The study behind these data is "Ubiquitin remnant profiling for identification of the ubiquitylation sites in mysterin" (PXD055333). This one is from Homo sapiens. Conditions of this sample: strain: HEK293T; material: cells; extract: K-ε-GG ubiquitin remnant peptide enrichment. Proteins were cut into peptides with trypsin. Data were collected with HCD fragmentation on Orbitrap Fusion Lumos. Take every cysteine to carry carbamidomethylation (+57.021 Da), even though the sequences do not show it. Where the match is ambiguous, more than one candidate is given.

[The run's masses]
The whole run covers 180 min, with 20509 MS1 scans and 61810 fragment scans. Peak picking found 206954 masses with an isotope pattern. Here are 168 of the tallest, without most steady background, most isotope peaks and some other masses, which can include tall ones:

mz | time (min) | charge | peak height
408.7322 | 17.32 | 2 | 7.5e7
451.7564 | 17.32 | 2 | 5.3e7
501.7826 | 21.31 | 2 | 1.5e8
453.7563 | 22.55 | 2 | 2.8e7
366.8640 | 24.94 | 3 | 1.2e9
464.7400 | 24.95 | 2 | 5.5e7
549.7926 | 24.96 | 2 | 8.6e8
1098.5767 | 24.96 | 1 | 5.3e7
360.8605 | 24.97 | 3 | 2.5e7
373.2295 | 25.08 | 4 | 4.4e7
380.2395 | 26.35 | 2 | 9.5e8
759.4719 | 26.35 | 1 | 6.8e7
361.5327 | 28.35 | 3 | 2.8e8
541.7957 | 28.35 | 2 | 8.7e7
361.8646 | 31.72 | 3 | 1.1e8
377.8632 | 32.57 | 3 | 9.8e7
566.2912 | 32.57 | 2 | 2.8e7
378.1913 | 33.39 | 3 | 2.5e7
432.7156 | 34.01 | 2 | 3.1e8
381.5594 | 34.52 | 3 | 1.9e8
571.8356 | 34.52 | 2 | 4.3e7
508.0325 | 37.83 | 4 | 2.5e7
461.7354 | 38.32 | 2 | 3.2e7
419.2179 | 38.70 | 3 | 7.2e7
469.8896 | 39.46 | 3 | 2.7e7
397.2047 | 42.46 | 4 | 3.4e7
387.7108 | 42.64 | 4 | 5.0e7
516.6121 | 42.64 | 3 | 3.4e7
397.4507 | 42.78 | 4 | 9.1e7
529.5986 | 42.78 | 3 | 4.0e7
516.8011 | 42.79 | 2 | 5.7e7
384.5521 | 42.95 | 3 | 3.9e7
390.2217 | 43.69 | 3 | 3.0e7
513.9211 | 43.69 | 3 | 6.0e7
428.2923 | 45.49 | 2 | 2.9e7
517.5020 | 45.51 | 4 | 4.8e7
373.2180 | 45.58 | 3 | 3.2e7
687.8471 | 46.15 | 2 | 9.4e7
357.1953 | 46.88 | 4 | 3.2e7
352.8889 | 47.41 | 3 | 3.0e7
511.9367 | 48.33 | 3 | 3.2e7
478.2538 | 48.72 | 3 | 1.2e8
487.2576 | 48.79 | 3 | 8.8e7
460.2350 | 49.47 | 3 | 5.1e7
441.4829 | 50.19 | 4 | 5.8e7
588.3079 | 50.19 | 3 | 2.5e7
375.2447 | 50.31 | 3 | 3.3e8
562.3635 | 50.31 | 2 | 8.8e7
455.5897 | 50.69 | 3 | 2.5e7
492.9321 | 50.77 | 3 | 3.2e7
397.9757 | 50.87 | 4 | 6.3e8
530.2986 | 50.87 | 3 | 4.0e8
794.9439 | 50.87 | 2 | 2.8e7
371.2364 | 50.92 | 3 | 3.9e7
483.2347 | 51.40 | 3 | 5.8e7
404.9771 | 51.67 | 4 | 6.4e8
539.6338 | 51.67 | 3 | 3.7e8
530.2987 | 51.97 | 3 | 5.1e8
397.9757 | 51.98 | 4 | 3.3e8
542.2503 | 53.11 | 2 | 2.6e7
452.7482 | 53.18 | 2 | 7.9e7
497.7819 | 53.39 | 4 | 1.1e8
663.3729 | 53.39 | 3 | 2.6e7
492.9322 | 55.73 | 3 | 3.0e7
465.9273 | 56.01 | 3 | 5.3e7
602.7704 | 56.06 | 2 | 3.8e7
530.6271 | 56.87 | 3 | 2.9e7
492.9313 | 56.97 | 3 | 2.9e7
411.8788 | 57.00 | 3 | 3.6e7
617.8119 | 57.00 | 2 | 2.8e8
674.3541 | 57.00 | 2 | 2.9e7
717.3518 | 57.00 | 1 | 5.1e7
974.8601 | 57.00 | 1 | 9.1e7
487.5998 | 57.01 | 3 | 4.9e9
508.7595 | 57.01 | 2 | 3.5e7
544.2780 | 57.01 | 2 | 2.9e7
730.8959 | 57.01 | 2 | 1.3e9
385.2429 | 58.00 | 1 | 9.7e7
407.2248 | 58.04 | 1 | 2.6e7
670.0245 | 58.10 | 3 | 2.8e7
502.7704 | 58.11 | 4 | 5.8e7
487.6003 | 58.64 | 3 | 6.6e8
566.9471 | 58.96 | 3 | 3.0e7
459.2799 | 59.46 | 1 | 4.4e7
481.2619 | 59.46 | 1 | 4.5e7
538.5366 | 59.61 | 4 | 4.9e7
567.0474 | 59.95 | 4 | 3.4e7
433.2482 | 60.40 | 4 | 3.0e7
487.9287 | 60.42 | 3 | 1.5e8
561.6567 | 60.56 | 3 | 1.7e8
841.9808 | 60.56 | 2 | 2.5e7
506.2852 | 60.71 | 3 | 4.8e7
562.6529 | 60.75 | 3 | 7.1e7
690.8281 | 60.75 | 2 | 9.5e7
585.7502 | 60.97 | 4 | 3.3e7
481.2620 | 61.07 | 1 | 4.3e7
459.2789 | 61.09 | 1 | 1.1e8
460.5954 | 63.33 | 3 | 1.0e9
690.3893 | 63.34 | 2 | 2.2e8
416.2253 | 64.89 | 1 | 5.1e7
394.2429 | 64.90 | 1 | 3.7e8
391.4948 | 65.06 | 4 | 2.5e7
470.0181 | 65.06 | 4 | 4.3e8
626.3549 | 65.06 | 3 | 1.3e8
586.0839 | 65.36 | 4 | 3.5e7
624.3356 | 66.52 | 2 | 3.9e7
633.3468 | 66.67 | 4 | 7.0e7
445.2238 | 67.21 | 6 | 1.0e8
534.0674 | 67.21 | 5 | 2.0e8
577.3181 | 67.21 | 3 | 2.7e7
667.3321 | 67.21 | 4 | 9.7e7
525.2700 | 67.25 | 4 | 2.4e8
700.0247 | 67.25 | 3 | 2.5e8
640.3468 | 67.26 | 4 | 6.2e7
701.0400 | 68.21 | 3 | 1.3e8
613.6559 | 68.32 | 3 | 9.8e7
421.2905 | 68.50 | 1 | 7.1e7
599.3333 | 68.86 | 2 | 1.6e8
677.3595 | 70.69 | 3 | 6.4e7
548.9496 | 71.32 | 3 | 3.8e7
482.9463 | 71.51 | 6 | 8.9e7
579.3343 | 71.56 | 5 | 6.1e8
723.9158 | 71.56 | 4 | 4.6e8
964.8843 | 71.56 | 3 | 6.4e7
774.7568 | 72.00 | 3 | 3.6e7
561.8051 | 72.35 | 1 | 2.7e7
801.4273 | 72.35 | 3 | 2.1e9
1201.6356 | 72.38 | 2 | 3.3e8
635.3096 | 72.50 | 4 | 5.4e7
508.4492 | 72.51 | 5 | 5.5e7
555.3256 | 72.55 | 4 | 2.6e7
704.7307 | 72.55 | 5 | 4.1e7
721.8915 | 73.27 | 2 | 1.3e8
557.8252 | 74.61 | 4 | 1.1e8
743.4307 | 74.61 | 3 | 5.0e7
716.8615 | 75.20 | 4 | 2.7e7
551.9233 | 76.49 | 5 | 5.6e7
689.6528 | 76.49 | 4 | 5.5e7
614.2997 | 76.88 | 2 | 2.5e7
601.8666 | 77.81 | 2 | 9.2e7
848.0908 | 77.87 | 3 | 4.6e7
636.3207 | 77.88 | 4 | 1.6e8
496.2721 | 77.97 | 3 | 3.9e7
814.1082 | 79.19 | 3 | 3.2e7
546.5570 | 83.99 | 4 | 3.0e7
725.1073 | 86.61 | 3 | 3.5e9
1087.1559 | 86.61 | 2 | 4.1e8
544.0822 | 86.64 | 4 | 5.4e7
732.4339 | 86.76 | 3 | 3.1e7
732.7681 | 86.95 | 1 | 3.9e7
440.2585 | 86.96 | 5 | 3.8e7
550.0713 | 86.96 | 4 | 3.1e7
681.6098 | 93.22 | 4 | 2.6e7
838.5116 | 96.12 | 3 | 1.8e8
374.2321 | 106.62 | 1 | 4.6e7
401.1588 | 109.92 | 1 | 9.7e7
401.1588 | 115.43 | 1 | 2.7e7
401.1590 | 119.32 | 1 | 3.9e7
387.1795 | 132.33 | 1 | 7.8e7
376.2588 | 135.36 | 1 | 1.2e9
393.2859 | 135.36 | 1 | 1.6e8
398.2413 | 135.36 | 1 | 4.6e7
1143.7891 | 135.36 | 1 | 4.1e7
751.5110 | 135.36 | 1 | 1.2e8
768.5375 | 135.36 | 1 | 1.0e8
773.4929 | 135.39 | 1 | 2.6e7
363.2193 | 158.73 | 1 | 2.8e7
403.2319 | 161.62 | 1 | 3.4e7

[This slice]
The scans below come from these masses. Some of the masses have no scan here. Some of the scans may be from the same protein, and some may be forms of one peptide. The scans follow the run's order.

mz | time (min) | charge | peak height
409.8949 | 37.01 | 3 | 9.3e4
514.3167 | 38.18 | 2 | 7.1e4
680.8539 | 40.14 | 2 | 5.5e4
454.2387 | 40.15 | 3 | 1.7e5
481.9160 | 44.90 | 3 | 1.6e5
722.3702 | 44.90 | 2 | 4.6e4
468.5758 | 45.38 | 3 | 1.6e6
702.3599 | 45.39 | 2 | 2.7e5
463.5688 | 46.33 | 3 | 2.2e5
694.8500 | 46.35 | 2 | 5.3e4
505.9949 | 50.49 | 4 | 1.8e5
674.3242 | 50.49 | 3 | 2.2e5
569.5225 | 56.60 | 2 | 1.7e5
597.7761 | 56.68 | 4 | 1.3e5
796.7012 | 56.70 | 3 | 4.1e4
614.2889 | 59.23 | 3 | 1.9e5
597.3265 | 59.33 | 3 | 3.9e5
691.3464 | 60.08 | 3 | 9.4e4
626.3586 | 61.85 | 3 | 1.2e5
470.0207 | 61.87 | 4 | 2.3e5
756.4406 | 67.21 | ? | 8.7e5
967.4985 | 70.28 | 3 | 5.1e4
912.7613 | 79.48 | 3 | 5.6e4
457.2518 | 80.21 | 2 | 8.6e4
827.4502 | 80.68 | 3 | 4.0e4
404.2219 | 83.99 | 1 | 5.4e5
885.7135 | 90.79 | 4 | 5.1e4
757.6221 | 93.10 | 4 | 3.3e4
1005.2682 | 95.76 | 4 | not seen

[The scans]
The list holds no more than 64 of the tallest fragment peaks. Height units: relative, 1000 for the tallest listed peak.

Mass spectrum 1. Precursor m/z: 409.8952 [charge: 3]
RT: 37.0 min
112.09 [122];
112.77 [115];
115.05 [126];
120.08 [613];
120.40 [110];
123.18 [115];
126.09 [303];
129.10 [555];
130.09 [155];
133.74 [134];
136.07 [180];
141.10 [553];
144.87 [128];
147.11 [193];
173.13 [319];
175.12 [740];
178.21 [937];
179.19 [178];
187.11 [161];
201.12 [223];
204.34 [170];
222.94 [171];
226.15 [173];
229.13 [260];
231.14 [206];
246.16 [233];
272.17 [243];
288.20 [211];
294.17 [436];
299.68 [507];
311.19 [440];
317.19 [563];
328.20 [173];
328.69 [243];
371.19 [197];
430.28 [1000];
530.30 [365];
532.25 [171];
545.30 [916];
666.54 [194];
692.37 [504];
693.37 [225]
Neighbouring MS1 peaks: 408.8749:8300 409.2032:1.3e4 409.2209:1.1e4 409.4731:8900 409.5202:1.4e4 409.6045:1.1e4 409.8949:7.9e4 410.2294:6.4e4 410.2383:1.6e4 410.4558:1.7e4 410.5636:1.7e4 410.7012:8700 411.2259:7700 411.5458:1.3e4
Likeliest peptide: RHK(gg)FDLAAR (99%)
Peak assignments: 175.12 (y(1) +R), 246.16 (y(2) +A), 317.19 (y(3) +A), 430.28 (y(4) +L), 545.30 (y(5) +D), 692.37 (y(6) +F), 294.17 (b(2) +RH), 229.13 (y(2)-NH3), 371.19 (internal-DLAA), 112.09 (imm. R-NH3), 120.08 (imm. F)

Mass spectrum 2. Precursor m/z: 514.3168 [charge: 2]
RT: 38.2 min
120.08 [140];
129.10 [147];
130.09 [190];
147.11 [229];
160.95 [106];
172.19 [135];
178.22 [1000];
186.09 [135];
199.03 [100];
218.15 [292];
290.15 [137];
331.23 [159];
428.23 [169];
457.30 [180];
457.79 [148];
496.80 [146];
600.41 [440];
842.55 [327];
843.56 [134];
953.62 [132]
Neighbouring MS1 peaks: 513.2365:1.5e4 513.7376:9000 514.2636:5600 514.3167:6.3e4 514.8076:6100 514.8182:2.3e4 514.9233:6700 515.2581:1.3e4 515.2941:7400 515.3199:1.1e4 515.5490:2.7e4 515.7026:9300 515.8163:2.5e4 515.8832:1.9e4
Likeliest peptide: GQK(gg)GLVIAK (99%)
Peak assignments: 147.11 (y(1) +K), 218.15 (y(2) +A), 331.23 (y(3) +I), 600.41 (y(6) +GLV), 842.55 (y(7) +K(gg)), 186.09 (b(2) +GQ), 428.23 (b(3) +K(gg)), 129.10 (y(1)-H2O), 130.09 (y(1)-NH3)

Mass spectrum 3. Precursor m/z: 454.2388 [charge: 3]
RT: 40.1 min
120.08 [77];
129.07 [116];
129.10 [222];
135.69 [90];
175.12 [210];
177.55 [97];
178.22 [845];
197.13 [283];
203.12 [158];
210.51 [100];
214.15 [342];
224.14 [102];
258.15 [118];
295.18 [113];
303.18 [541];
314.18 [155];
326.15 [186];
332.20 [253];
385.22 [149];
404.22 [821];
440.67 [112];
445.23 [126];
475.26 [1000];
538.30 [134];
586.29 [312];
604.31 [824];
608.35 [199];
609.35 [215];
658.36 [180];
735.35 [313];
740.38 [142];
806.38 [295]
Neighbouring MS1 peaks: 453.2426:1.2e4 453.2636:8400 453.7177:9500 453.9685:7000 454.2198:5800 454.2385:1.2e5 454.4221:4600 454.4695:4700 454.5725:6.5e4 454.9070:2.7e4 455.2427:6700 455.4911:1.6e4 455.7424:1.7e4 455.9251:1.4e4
Likeliest peptide: QIAK(gg)AMEATGAR (99%)
Peak assignments: 175.12 (y(1) +R), 303.18 (y(3) +GA), 404.22 (y(4) +T), 475.26 (y(5) +A), 604.31 (y(6) +E), 735.35 (y(7) +M), 806.38 (y(8) +A), 586.29 (y(6)-H2O), 224.14 (b(2)-H2O), 295.18 (b(3)-H2O), 538.30 (b(4)-NH3), 608.35 (b(5)-H2O), 740.38 (b(6)-NH3), 214.15 (a(2)), 129.07 (internal-GA), 314.18 (internal-AK(gg)), 385.22 (internal-AK(gg)A)

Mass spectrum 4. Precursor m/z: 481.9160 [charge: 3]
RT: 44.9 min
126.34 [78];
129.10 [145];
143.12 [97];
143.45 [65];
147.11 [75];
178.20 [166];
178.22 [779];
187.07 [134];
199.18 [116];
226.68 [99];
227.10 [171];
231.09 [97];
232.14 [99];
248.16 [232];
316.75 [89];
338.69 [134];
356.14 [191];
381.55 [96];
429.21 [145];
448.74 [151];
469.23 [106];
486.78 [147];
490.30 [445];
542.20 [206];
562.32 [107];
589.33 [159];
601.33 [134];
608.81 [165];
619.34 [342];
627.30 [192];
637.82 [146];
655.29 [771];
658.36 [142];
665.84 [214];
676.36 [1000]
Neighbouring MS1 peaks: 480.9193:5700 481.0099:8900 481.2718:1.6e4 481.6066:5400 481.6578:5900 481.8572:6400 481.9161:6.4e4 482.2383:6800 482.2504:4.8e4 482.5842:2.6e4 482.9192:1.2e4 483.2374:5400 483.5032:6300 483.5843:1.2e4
Likeliest peptide: LPEEEGLGEK(gg)TK (99%)
Peak assignments: 147.11 (y(1) +K), 248.16 (y(2) +T), 490.30 (y(3) +K(gg)), 619.34 (y(4) +E), 676.36 (y(5) +G), 338.69 (y(5)++), 665.84 (y(11)++), 469.23 (b(4)), 655.29 (b(6) +EG), 129.10 (y(1)-H2O), 601.33 (y(4)-H2O), 658.36 (y(5)-H2O), 627.30 (a(6)), 187.07 (internal-EG), 227.10 (internal-PE), 356.14 (internal-PEE), 429.21 (internal-GEK(gg))

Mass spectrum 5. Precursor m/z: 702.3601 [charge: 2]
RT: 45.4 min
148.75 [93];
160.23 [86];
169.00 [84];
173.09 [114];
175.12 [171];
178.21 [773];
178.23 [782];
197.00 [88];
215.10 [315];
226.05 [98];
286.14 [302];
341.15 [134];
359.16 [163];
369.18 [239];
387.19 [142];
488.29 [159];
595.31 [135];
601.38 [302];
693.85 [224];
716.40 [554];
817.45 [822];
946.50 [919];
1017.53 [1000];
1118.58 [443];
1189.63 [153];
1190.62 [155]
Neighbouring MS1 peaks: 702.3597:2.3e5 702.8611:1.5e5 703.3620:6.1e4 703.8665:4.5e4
Likeliest peptide: VDATAETDLAK(gg)R (99%)
Peak assignments: 175.12 (y(1) +R), 488.29 (y(3) +AK(gg)), 601.38 (y(4) +L), 716.40 (y(5) +D), 817.45 (y(6) +T), 946.50 (y(7) +E), 1017.53 (y(8) +A), 1118.58 (y(9) +T), 1189.63 (y(10) +A), 595.31 (y(10)++), 215.10 (b(2) +VD), 286.14 (b(3) +A), 387.19 (b(4) +T), 369.18 (b(4)-H2O), 693.85 (parent-NH3++), 173.09 (internal-AT), 359.16 (internal-DATA), 1190.62 (y(10) isotope)

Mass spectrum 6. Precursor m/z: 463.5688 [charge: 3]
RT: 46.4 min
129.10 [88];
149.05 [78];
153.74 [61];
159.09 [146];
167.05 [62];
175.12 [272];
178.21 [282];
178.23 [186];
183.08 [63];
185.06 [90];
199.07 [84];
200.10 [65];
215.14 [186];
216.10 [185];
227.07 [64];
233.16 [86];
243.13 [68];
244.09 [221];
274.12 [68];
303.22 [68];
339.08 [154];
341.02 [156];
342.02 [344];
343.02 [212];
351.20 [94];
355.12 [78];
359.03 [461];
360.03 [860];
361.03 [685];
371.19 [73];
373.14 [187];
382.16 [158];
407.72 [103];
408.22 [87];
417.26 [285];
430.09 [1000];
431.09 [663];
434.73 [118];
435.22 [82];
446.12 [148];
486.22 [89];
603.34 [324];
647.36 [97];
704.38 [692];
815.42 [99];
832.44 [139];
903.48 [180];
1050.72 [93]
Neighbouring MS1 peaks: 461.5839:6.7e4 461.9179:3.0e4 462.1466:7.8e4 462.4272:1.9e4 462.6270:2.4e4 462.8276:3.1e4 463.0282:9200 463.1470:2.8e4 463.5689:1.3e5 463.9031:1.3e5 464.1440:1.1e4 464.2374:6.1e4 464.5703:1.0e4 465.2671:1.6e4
Likeliest peptide: NEELAQTWK(gg)R (99%)
Peak assignments: 175.12 (y(1) +R), 417.26 (y(2) +K(gg)), 603.34 (y(3) +W), 704.38 (y(4) +T), 832.44 (y(5) +Q), 903.48 (y(6) +A), 244.09 (b(2) +NE), 373.14 (b(3) +E), 486.22 (b(4) +L), 815.42 (y(5)-NH3), 407.72 (y(5)-H2O++), 408.22 (y(5)-NH3++), 227.07 (b(2)-NH3), 355.12 (b(3)-H2O), 216.10 (a(2)), 159.09 (imm. W)

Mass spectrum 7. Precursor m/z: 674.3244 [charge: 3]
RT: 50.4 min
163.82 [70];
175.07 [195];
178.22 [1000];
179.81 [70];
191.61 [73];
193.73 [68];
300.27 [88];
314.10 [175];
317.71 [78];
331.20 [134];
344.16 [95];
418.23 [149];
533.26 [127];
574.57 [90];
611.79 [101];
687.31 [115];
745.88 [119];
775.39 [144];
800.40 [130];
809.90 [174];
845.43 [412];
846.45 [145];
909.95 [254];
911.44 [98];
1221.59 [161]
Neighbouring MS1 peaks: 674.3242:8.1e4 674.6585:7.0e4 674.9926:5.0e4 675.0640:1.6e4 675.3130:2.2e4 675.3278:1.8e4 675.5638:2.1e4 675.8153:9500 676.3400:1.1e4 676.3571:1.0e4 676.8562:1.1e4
Likeliest peptide: DSEAQRLPDSFK(gg)DSPSK (99%)
Peak assignments: 331.20 (y(3) +PSK), 418.23 (y(4) +S), 533.26 (y(5) +D), 775.39 (y(6) +K(gg)), 1221.59 (y(10)), 745.88 (y(12)++ +RL), 809.90 (y(13)++ +Q), 845.43 (y(14)++ +A), 909.95 (y(15)++ +E), 687.31 (b(6)), 344.16 (b(6)++), 800.40 (b(7) +L), 314.10 (b(3)-H2O), 175.07 (a(2))

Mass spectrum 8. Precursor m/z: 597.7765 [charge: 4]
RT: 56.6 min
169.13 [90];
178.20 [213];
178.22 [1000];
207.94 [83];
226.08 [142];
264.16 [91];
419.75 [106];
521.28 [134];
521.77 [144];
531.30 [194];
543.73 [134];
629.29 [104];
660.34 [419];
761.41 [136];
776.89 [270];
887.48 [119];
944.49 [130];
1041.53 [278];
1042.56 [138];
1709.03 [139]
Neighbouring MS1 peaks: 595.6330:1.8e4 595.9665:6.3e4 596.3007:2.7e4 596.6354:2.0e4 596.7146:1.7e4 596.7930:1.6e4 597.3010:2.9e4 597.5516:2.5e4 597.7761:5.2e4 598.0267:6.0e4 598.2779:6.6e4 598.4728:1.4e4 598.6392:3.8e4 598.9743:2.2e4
Likeliest peptide: ENPVGTFHCSMSPGNLEK(gg)NR (90%)
Peak assignments: 531.30 (y(3) +K(gg)NR), 660.34 (y(4) +E), 887.48 (y(6) +NL), 944.49 (y(7) +G), 1041.53 (y(8) +P), 521.28 (y(8)++), 226.08 (b(2)-H2O)

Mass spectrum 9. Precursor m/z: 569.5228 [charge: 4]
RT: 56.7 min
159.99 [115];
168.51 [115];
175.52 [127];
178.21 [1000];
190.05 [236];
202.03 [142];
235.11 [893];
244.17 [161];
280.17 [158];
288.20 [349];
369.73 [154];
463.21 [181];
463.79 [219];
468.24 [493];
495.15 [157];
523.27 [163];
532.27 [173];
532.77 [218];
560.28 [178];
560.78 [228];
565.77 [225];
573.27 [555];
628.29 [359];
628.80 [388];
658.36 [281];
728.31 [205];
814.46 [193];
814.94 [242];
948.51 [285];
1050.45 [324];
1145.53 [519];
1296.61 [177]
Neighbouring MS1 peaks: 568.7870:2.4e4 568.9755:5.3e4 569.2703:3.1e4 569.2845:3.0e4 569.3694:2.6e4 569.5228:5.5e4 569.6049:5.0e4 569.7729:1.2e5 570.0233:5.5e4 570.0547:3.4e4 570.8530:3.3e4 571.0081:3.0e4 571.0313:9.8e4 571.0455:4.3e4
Likeliest peptide: unassigned

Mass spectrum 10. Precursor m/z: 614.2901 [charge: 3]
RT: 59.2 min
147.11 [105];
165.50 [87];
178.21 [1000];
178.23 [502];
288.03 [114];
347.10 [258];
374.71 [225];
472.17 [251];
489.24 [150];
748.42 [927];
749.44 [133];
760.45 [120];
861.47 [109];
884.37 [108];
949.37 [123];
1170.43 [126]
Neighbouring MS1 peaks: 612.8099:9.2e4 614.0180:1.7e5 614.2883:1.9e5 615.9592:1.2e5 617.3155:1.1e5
Likeliest peptide: CGEFEK(gg)NNPDLYLK (60%)
Peak assignments: 147.11 (y(1) +K), 748.42 (y(6)), 374.71 (y(6)++), 347.10 (b(3) +CGE), 489.24 (internal-PDLY)

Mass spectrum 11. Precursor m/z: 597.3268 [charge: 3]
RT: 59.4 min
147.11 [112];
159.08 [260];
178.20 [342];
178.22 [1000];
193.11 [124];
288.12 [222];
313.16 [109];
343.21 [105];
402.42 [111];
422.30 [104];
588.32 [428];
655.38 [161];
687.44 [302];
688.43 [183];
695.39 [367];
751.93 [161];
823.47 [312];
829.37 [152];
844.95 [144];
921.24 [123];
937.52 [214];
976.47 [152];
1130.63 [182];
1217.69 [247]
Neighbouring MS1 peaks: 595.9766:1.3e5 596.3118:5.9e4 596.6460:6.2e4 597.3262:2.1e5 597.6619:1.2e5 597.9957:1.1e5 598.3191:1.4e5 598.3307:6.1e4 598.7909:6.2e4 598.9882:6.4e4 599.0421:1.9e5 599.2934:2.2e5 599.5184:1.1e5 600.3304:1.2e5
Likeliest peptide: TGEITASSNK(gg)SLNLLK (90%)
Peak assignments: 147.11 (y(1) +K), 687.44 (y(6)), 1217.69 (y(10)), 695.39 (y(12)++ +TA), 751.93 (y(13)++ +I), 844.95 (y(15)++ +GE), 159.08 (b(2) +TG), 288.12 (b(3) +E)

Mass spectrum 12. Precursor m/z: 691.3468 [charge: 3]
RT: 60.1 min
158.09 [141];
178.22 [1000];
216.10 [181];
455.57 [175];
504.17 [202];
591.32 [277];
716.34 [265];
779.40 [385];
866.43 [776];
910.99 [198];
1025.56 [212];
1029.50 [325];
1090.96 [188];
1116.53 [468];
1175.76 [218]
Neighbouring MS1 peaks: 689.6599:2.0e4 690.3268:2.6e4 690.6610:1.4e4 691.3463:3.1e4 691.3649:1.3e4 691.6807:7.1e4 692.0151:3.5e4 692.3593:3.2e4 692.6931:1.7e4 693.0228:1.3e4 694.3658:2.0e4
Likeliest peptide: EALNSLSQLSYSTSSSK(gg)R (90%)
Peak assignments: 591.32 (y(4)), 779.40 (y(6) +TS), 866.43 (y(7) +S), 1029.50 (y(8) +Y), 1116.53 (y(9) +S), 158.09 (y(1)-NH3), 216.10 (internal-SQ)

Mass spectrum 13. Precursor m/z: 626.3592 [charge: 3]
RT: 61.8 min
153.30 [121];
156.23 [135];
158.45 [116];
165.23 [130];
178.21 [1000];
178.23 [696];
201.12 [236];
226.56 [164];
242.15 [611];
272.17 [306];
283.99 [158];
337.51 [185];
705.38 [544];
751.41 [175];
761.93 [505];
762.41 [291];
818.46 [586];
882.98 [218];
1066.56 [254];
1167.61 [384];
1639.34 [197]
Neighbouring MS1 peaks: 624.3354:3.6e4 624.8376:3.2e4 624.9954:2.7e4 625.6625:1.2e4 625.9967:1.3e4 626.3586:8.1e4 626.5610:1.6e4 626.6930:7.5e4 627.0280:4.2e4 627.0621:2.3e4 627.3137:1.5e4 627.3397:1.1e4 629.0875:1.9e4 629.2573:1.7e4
Likeliest peptide: IQILK(gg)TSEVTQHLPR (99%)
Peak assignments: 272.17 (y(2) +PR), 751.41 (y(6)), 1066.56 (y(9) +SEV), 1167.61 (y(10) +T), 705.38 (y(11)++ +K(gg)), 761.93 (y(12)++ +L), 818.46 (y(13)++ +I), 242.15 (b(2) +IQ), 201.12 (internal-VT)

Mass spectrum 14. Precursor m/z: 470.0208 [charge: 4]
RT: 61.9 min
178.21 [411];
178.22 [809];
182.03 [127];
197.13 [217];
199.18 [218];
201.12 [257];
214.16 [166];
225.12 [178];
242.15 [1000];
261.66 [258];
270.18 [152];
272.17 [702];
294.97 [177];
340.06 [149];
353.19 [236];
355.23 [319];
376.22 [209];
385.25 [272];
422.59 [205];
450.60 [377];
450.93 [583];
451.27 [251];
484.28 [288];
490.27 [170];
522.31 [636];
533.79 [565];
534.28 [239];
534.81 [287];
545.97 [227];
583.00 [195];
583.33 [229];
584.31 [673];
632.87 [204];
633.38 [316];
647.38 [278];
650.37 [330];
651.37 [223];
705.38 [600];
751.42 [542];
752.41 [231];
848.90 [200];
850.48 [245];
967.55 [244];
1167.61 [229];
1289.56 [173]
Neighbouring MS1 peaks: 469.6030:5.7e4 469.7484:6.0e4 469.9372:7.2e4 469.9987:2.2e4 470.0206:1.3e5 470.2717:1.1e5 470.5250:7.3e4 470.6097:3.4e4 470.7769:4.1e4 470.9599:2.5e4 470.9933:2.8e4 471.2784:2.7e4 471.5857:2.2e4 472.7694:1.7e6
The same neutral mass as scan 13, at another charge and at about the same time. Shared peaks include that scan's b(2), y(2), y(6), y(10) and y(11)++.
Likeliest peptide: IQILK(gg)TSEVTQHLPR (99%)
Peak assignments: 272.17 (y(2) +PR), 385.25 (y(3) +L), 522.31 (y(4) +H), 261.66 (y(4)++), 650.37 (y(5) +Q), 751.42 (y(6) +T), 376.22 (y(6)++), 850.48 (y(7) +V), 490.27 (y(8)++ +E), 533.79 (y(9)++ +S), 1167.61 (y(10) +T), 584.31 (y(10)++), 705.38 (y(11)++ +K(gg)), 545.97 (y(13)+++ +IL), 242.15 (b(2) +IQ), 355.23 (b(3) +I), 225.12 (b(2)-NH3), 214.16 (a(2)), 201.12 (internal-VT)

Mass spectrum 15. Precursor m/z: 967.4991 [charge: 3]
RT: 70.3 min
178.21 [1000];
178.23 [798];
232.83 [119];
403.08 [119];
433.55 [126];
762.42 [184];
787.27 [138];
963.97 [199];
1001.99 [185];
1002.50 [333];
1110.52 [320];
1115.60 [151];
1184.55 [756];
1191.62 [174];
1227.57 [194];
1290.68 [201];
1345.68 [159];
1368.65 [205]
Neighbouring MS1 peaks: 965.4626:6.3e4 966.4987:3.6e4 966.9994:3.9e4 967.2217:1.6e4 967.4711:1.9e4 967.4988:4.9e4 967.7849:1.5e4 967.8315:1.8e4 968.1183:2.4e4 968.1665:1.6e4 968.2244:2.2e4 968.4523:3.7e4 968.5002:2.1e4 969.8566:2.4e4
Likeliest peptide: HNINIGITNVDVK(gg)AIPADSPTDQEPK (60%)
Peak assignments: 1184.55 (y(11)), 1368.65 (y(13) +AI), 762.42 (b(7)), 1191.62 (b(11)), 1290.68 (b(12) +V)

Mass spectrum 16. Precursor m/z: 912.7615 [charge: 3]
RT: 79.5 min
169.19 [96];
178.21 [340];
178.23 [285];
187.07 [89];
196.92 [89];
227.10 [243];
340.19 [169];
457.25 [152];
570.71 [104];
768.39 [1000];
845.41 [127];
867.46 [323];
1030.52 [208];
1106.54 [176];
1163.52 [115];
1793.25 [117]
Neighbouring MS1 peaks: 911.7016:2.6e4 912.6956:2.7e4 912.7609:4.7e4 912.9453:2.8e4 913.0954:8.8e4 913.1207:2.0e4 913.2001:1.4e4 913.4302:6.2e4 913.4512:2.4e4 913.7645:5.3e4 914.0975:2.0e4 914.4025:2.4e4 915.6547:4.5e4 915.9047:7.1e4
Likeliest peptide: DAPELGYAK(gg)ESSSEQYVPDVFYK (60%)
Peak assignments: 457.25 (y(3) +FYK), 768.39 (y(6) +PDV), 867.46 (y(7) +V), 1030.52 (y(8) +Y), 187.07 (b(2) +DA), 227.10 (internal-PE), 340.19 (internal-PEL)

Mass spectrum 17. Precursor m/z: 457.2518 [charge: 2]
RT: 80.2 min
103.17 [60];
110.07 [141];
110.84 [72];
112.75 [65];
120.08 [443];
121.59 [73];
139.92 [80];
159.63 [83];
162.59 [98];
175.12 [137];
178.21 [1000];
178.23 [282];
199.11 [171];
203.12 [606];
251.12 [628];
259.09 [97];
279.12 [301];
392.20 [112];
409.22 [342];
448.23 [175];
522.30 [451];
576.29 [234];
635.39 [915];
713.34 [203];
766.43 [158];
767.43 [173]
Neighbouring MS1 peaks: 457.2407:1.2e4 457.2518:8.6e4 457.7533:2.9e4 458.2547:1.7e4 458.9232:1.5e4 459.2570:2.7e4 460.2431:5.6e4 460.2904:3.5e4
Likeliest peptide: FMLLFSR (99%)
Peak assignments: 175.12 (y(1) +R), 409.22 (y(3) +FS), 522.30 (y(4) +L), 635.39 (y(5) +L), 766.43 (y(6) +M), 279.12 (b(2) +FM), 392.20 (b(3) +L), 251.12 (a(2)), 120.08 (imm. F)

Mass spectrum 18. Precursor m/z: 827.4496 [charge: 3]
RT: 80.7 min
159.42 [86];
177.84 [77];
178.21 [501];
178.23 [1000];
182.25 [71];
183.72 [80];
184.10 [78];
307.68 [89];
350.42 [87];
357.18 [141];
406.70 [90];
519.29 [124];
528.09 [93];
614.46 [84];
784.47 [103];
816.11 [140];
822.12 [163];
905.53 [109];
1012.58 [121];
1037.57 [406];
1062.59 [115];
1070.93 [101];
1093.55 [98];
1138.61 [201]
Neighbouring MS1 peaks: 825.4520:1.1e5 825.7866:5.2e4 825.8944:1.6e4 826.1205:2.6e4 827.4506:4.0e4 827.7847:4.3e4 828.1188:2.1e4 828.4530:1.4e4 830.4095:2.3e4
Likeliest peptide: QDLTTLDVTK(gg)LTPLSHEVISR (60%)
Peak assignments: 1037.57 (y(9)), 519.29 (y(9)++), 1138.61 (y(10) +T), 1062.59 (y(18)++), 357.18 (b(3) +QDL)

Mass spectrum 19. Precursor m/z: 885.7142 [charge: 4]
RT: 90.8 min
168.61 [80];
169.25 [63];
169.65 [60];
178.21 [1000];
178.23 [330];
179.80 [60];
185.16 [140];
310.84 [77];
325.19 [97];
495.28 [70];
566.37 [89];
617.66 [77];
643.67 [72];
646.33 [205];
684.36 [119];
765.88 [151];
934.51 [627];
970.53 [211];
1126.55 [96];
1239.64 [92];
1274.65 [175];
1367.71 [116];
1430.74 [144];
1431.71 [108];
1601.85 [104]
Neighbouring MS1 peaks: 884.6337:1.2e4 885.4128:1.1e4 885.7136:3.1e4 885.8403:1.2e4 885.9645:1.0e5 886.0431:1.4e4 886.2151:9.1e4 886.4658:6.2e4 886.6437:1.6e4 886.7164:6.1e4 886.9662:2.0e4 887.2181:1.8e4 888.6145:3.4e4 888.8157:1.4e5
Likeliest peptide: IVSLFAEHNDLQYAAPGGLIGVGTK(gg)IDPTLCR (90%)
Peak assignments: 646.33 (y(5)), 1274.65 (y(10)), 1430.74 (y(12) +GV), 934.51 (y(17)++), 1126.55 (b(10)), 1239.64 (b(11) +L), 1367.71 (b(12) +Q), 684.36 (b(12)++), 765.88 (b(13)++ +Y), 185.16 (a(2)), 325.19 (internal-PGGL)

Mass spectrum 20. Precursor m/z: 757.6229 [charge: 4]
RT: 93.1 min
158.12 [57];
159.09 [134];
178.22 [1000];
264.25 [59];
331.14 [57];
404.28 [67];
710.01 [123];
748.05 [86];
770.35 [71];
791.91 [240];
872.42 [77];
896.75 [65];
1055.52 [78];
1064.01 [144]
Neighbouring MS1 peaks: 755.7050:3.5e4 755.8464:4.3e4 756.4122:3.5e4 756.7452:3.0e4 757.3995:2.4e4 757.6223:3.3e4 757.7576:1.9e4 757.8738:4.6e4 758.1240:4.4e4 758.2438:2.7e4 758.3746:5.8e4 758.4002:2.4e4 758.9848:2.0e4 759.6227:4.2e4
Likeliest peptide: SGWLTGWLPTWCPTSISHLK(gg)EAEEK (55%)
Peak assignments: 791.91 (y(13)++), 1064.01 (y(17)++), 331.14 (b(3) +SGW), 1055.52 (y(17)-NH3++), 770.35 (b(7)-H2O), 159.09 (imm. W)

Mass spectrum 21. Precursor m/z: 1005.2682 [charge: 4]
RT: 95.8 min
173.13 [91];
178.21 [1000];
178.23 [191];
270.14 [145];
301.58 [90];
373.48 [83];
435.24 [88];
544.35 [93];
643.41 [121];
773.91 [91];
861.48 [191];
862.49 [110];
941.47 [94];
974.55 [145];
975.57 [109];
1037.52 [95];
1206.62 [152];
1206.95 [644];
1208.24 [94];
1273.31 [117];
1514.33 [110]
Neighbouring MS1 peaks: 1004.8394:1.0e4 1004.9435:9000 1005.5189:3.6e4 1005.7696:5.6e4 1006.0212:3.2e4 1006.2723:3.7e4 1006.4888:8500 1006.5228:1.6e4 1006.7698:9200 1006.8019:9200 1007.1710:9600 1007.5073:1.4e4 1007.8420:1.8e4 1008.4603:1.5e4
Likeliest peptide: LSSLPFQK(gg)IQHSITAQDHQPTPDSCIISMVVGQLK (60%)
Peak assignments: 544.35 (y(5)), 643.41 (y(6) +V), 861.48 (y(8) +SM), 974.55 (y(9) +I), 773.91 (y(14)++), 1206.62 (y(31)+++), 1273.31 (y(33)+++ +SL), 270.14 (b(3)-H2O), 173.13 (a(2))

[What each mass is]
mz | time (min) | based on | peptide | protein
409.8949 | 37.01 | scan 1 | RHK(gg)FDLAAR | HERC1
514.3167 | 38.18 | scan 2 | GQK(gg)GLVIAK | PDIA4
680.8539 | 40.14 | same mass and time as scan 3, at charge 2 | QIAK(gg)AMEATGAR | HERC1
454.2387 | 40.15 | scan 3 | QIAK(gg)AMEATGAR | HERC1
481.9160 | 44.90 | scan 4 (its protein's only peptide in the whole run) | LPEEEGLGEK(gg)TK | SNUPN (rests on one peptide)
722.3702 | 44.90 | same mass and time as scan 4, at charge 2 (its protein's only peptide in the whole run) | LPEEEGLGEK(gg)TK | SNUPN (rests on one peptide)
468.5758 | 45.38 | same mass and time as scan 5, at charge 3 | VDATAETDLAK(gg)R | PDIA4
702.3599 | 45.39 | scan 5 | VDATAETDLAK(gg)R | PDIA4
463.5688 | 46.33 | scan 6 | NEELAQTWK(gg)R | NPLOC4
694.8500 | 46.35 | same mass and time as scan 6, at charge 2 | NEELAQTWK(gg)R | NPLOC4
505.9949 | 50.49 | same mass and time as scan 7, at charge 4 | DSEAQRLPDSFK(gg)DSPSK | STOM
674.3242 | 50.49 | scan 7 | DSEAQRLPDSFK(gg)DSPSK | STOM
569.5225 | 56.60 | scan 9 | unassigned | -
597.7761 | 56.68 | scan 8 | ENPVGTFHCSMSPGNLEK(gg)NR | PTPN9
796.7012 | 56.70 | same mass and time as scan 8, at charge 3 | ENPVGTFHCSMSPGNLEK(gg)NR | PTPN9
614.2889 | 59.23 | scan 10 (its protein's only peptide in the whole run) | CGEFEK(gg)NNPDLYLK (uncertain) | TATDN1, if the peptide is right (rests on one peptide)
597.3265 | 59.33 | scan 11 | TGEITASSNK(gg)SLNLLK | NPLOC4
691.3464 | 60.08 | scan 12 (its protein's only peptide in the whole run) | EALNSLSQLSYSTSSSK(gg)R | RAI14 (rests on one peptide)
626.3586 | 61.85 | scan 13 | IQILK(gg)TSEVTQHLPR | PTPN9
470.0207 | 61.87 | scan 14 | IQILK(gg)TSEVTQHLPR | PTPN9
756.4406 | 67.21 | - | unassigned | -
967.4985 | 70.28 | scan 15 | HNINIGITNVDVK(gg)AIPADSPTDQEPK (uncertain) | FLVCR1, if the peptide is right
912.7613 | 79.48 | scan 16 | DAPELGYAK(gg)ESSSEQYVPDVFYK (uncertain) | NPLOC4, if the peptide is right
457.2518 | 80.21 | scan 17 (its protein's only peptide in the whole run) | FMLLFSR | AP1S1 (or a close relative) (rests on one peptide)
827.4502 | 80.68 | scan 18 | QDLTTLDVTK(gg)LTPLSHEVISR (uncertain) | EIF2S3 (or a close relative), if the peptide is right
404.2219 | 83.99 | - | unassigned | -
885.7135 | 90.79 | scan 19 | IVSLFAEHNDLQYAAPGGLIGVGTK(gg)IDPTLCR | EIF2S3 (or a close relative)
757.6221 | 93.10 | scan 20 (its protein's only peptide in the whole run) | SGWLTGWLPTWCPTSISHLK(gg)EAEEK (uncertain) | ABHD5, if the peptide is right (rests on one peptide)
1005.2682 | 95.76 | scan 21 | LSSLPFQK(gg)IQHSITAQDHQPTPDSCIISMVVGQLK (uncertain) | NUTF2, if the peptide is right

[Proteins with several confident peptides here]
- Scans 1 and 3: 2 peptides of Probable E3 ubiquitin-protein ligase HERC1 (HERC1, Q15751). These scans cover residues 2766-2777 and 2879-2887 of its 4861 residues.
- Scans 2 and 5: 2 peptides of Protein disulfide-isomerase A4 (PDIA4, P13667). These scans cover residues 235-246 and 574-582 of its 645 residues.
- Scans 6 and 11: 2 peptides of Nuclear protein localization protein 4 homolog (NPLOC4, Q8TAT6). These scans cover residues 53-68 and 536-545 of its 608 residues. Scan 16 may belong here too.
- Scans 8, 13 and 14: 2 peptides of Tyrosine-protein phosphatase non-receptor type 9 (PTPN9, P43378). These scans cover residues 214-228 and 313-332 of its 593 residues.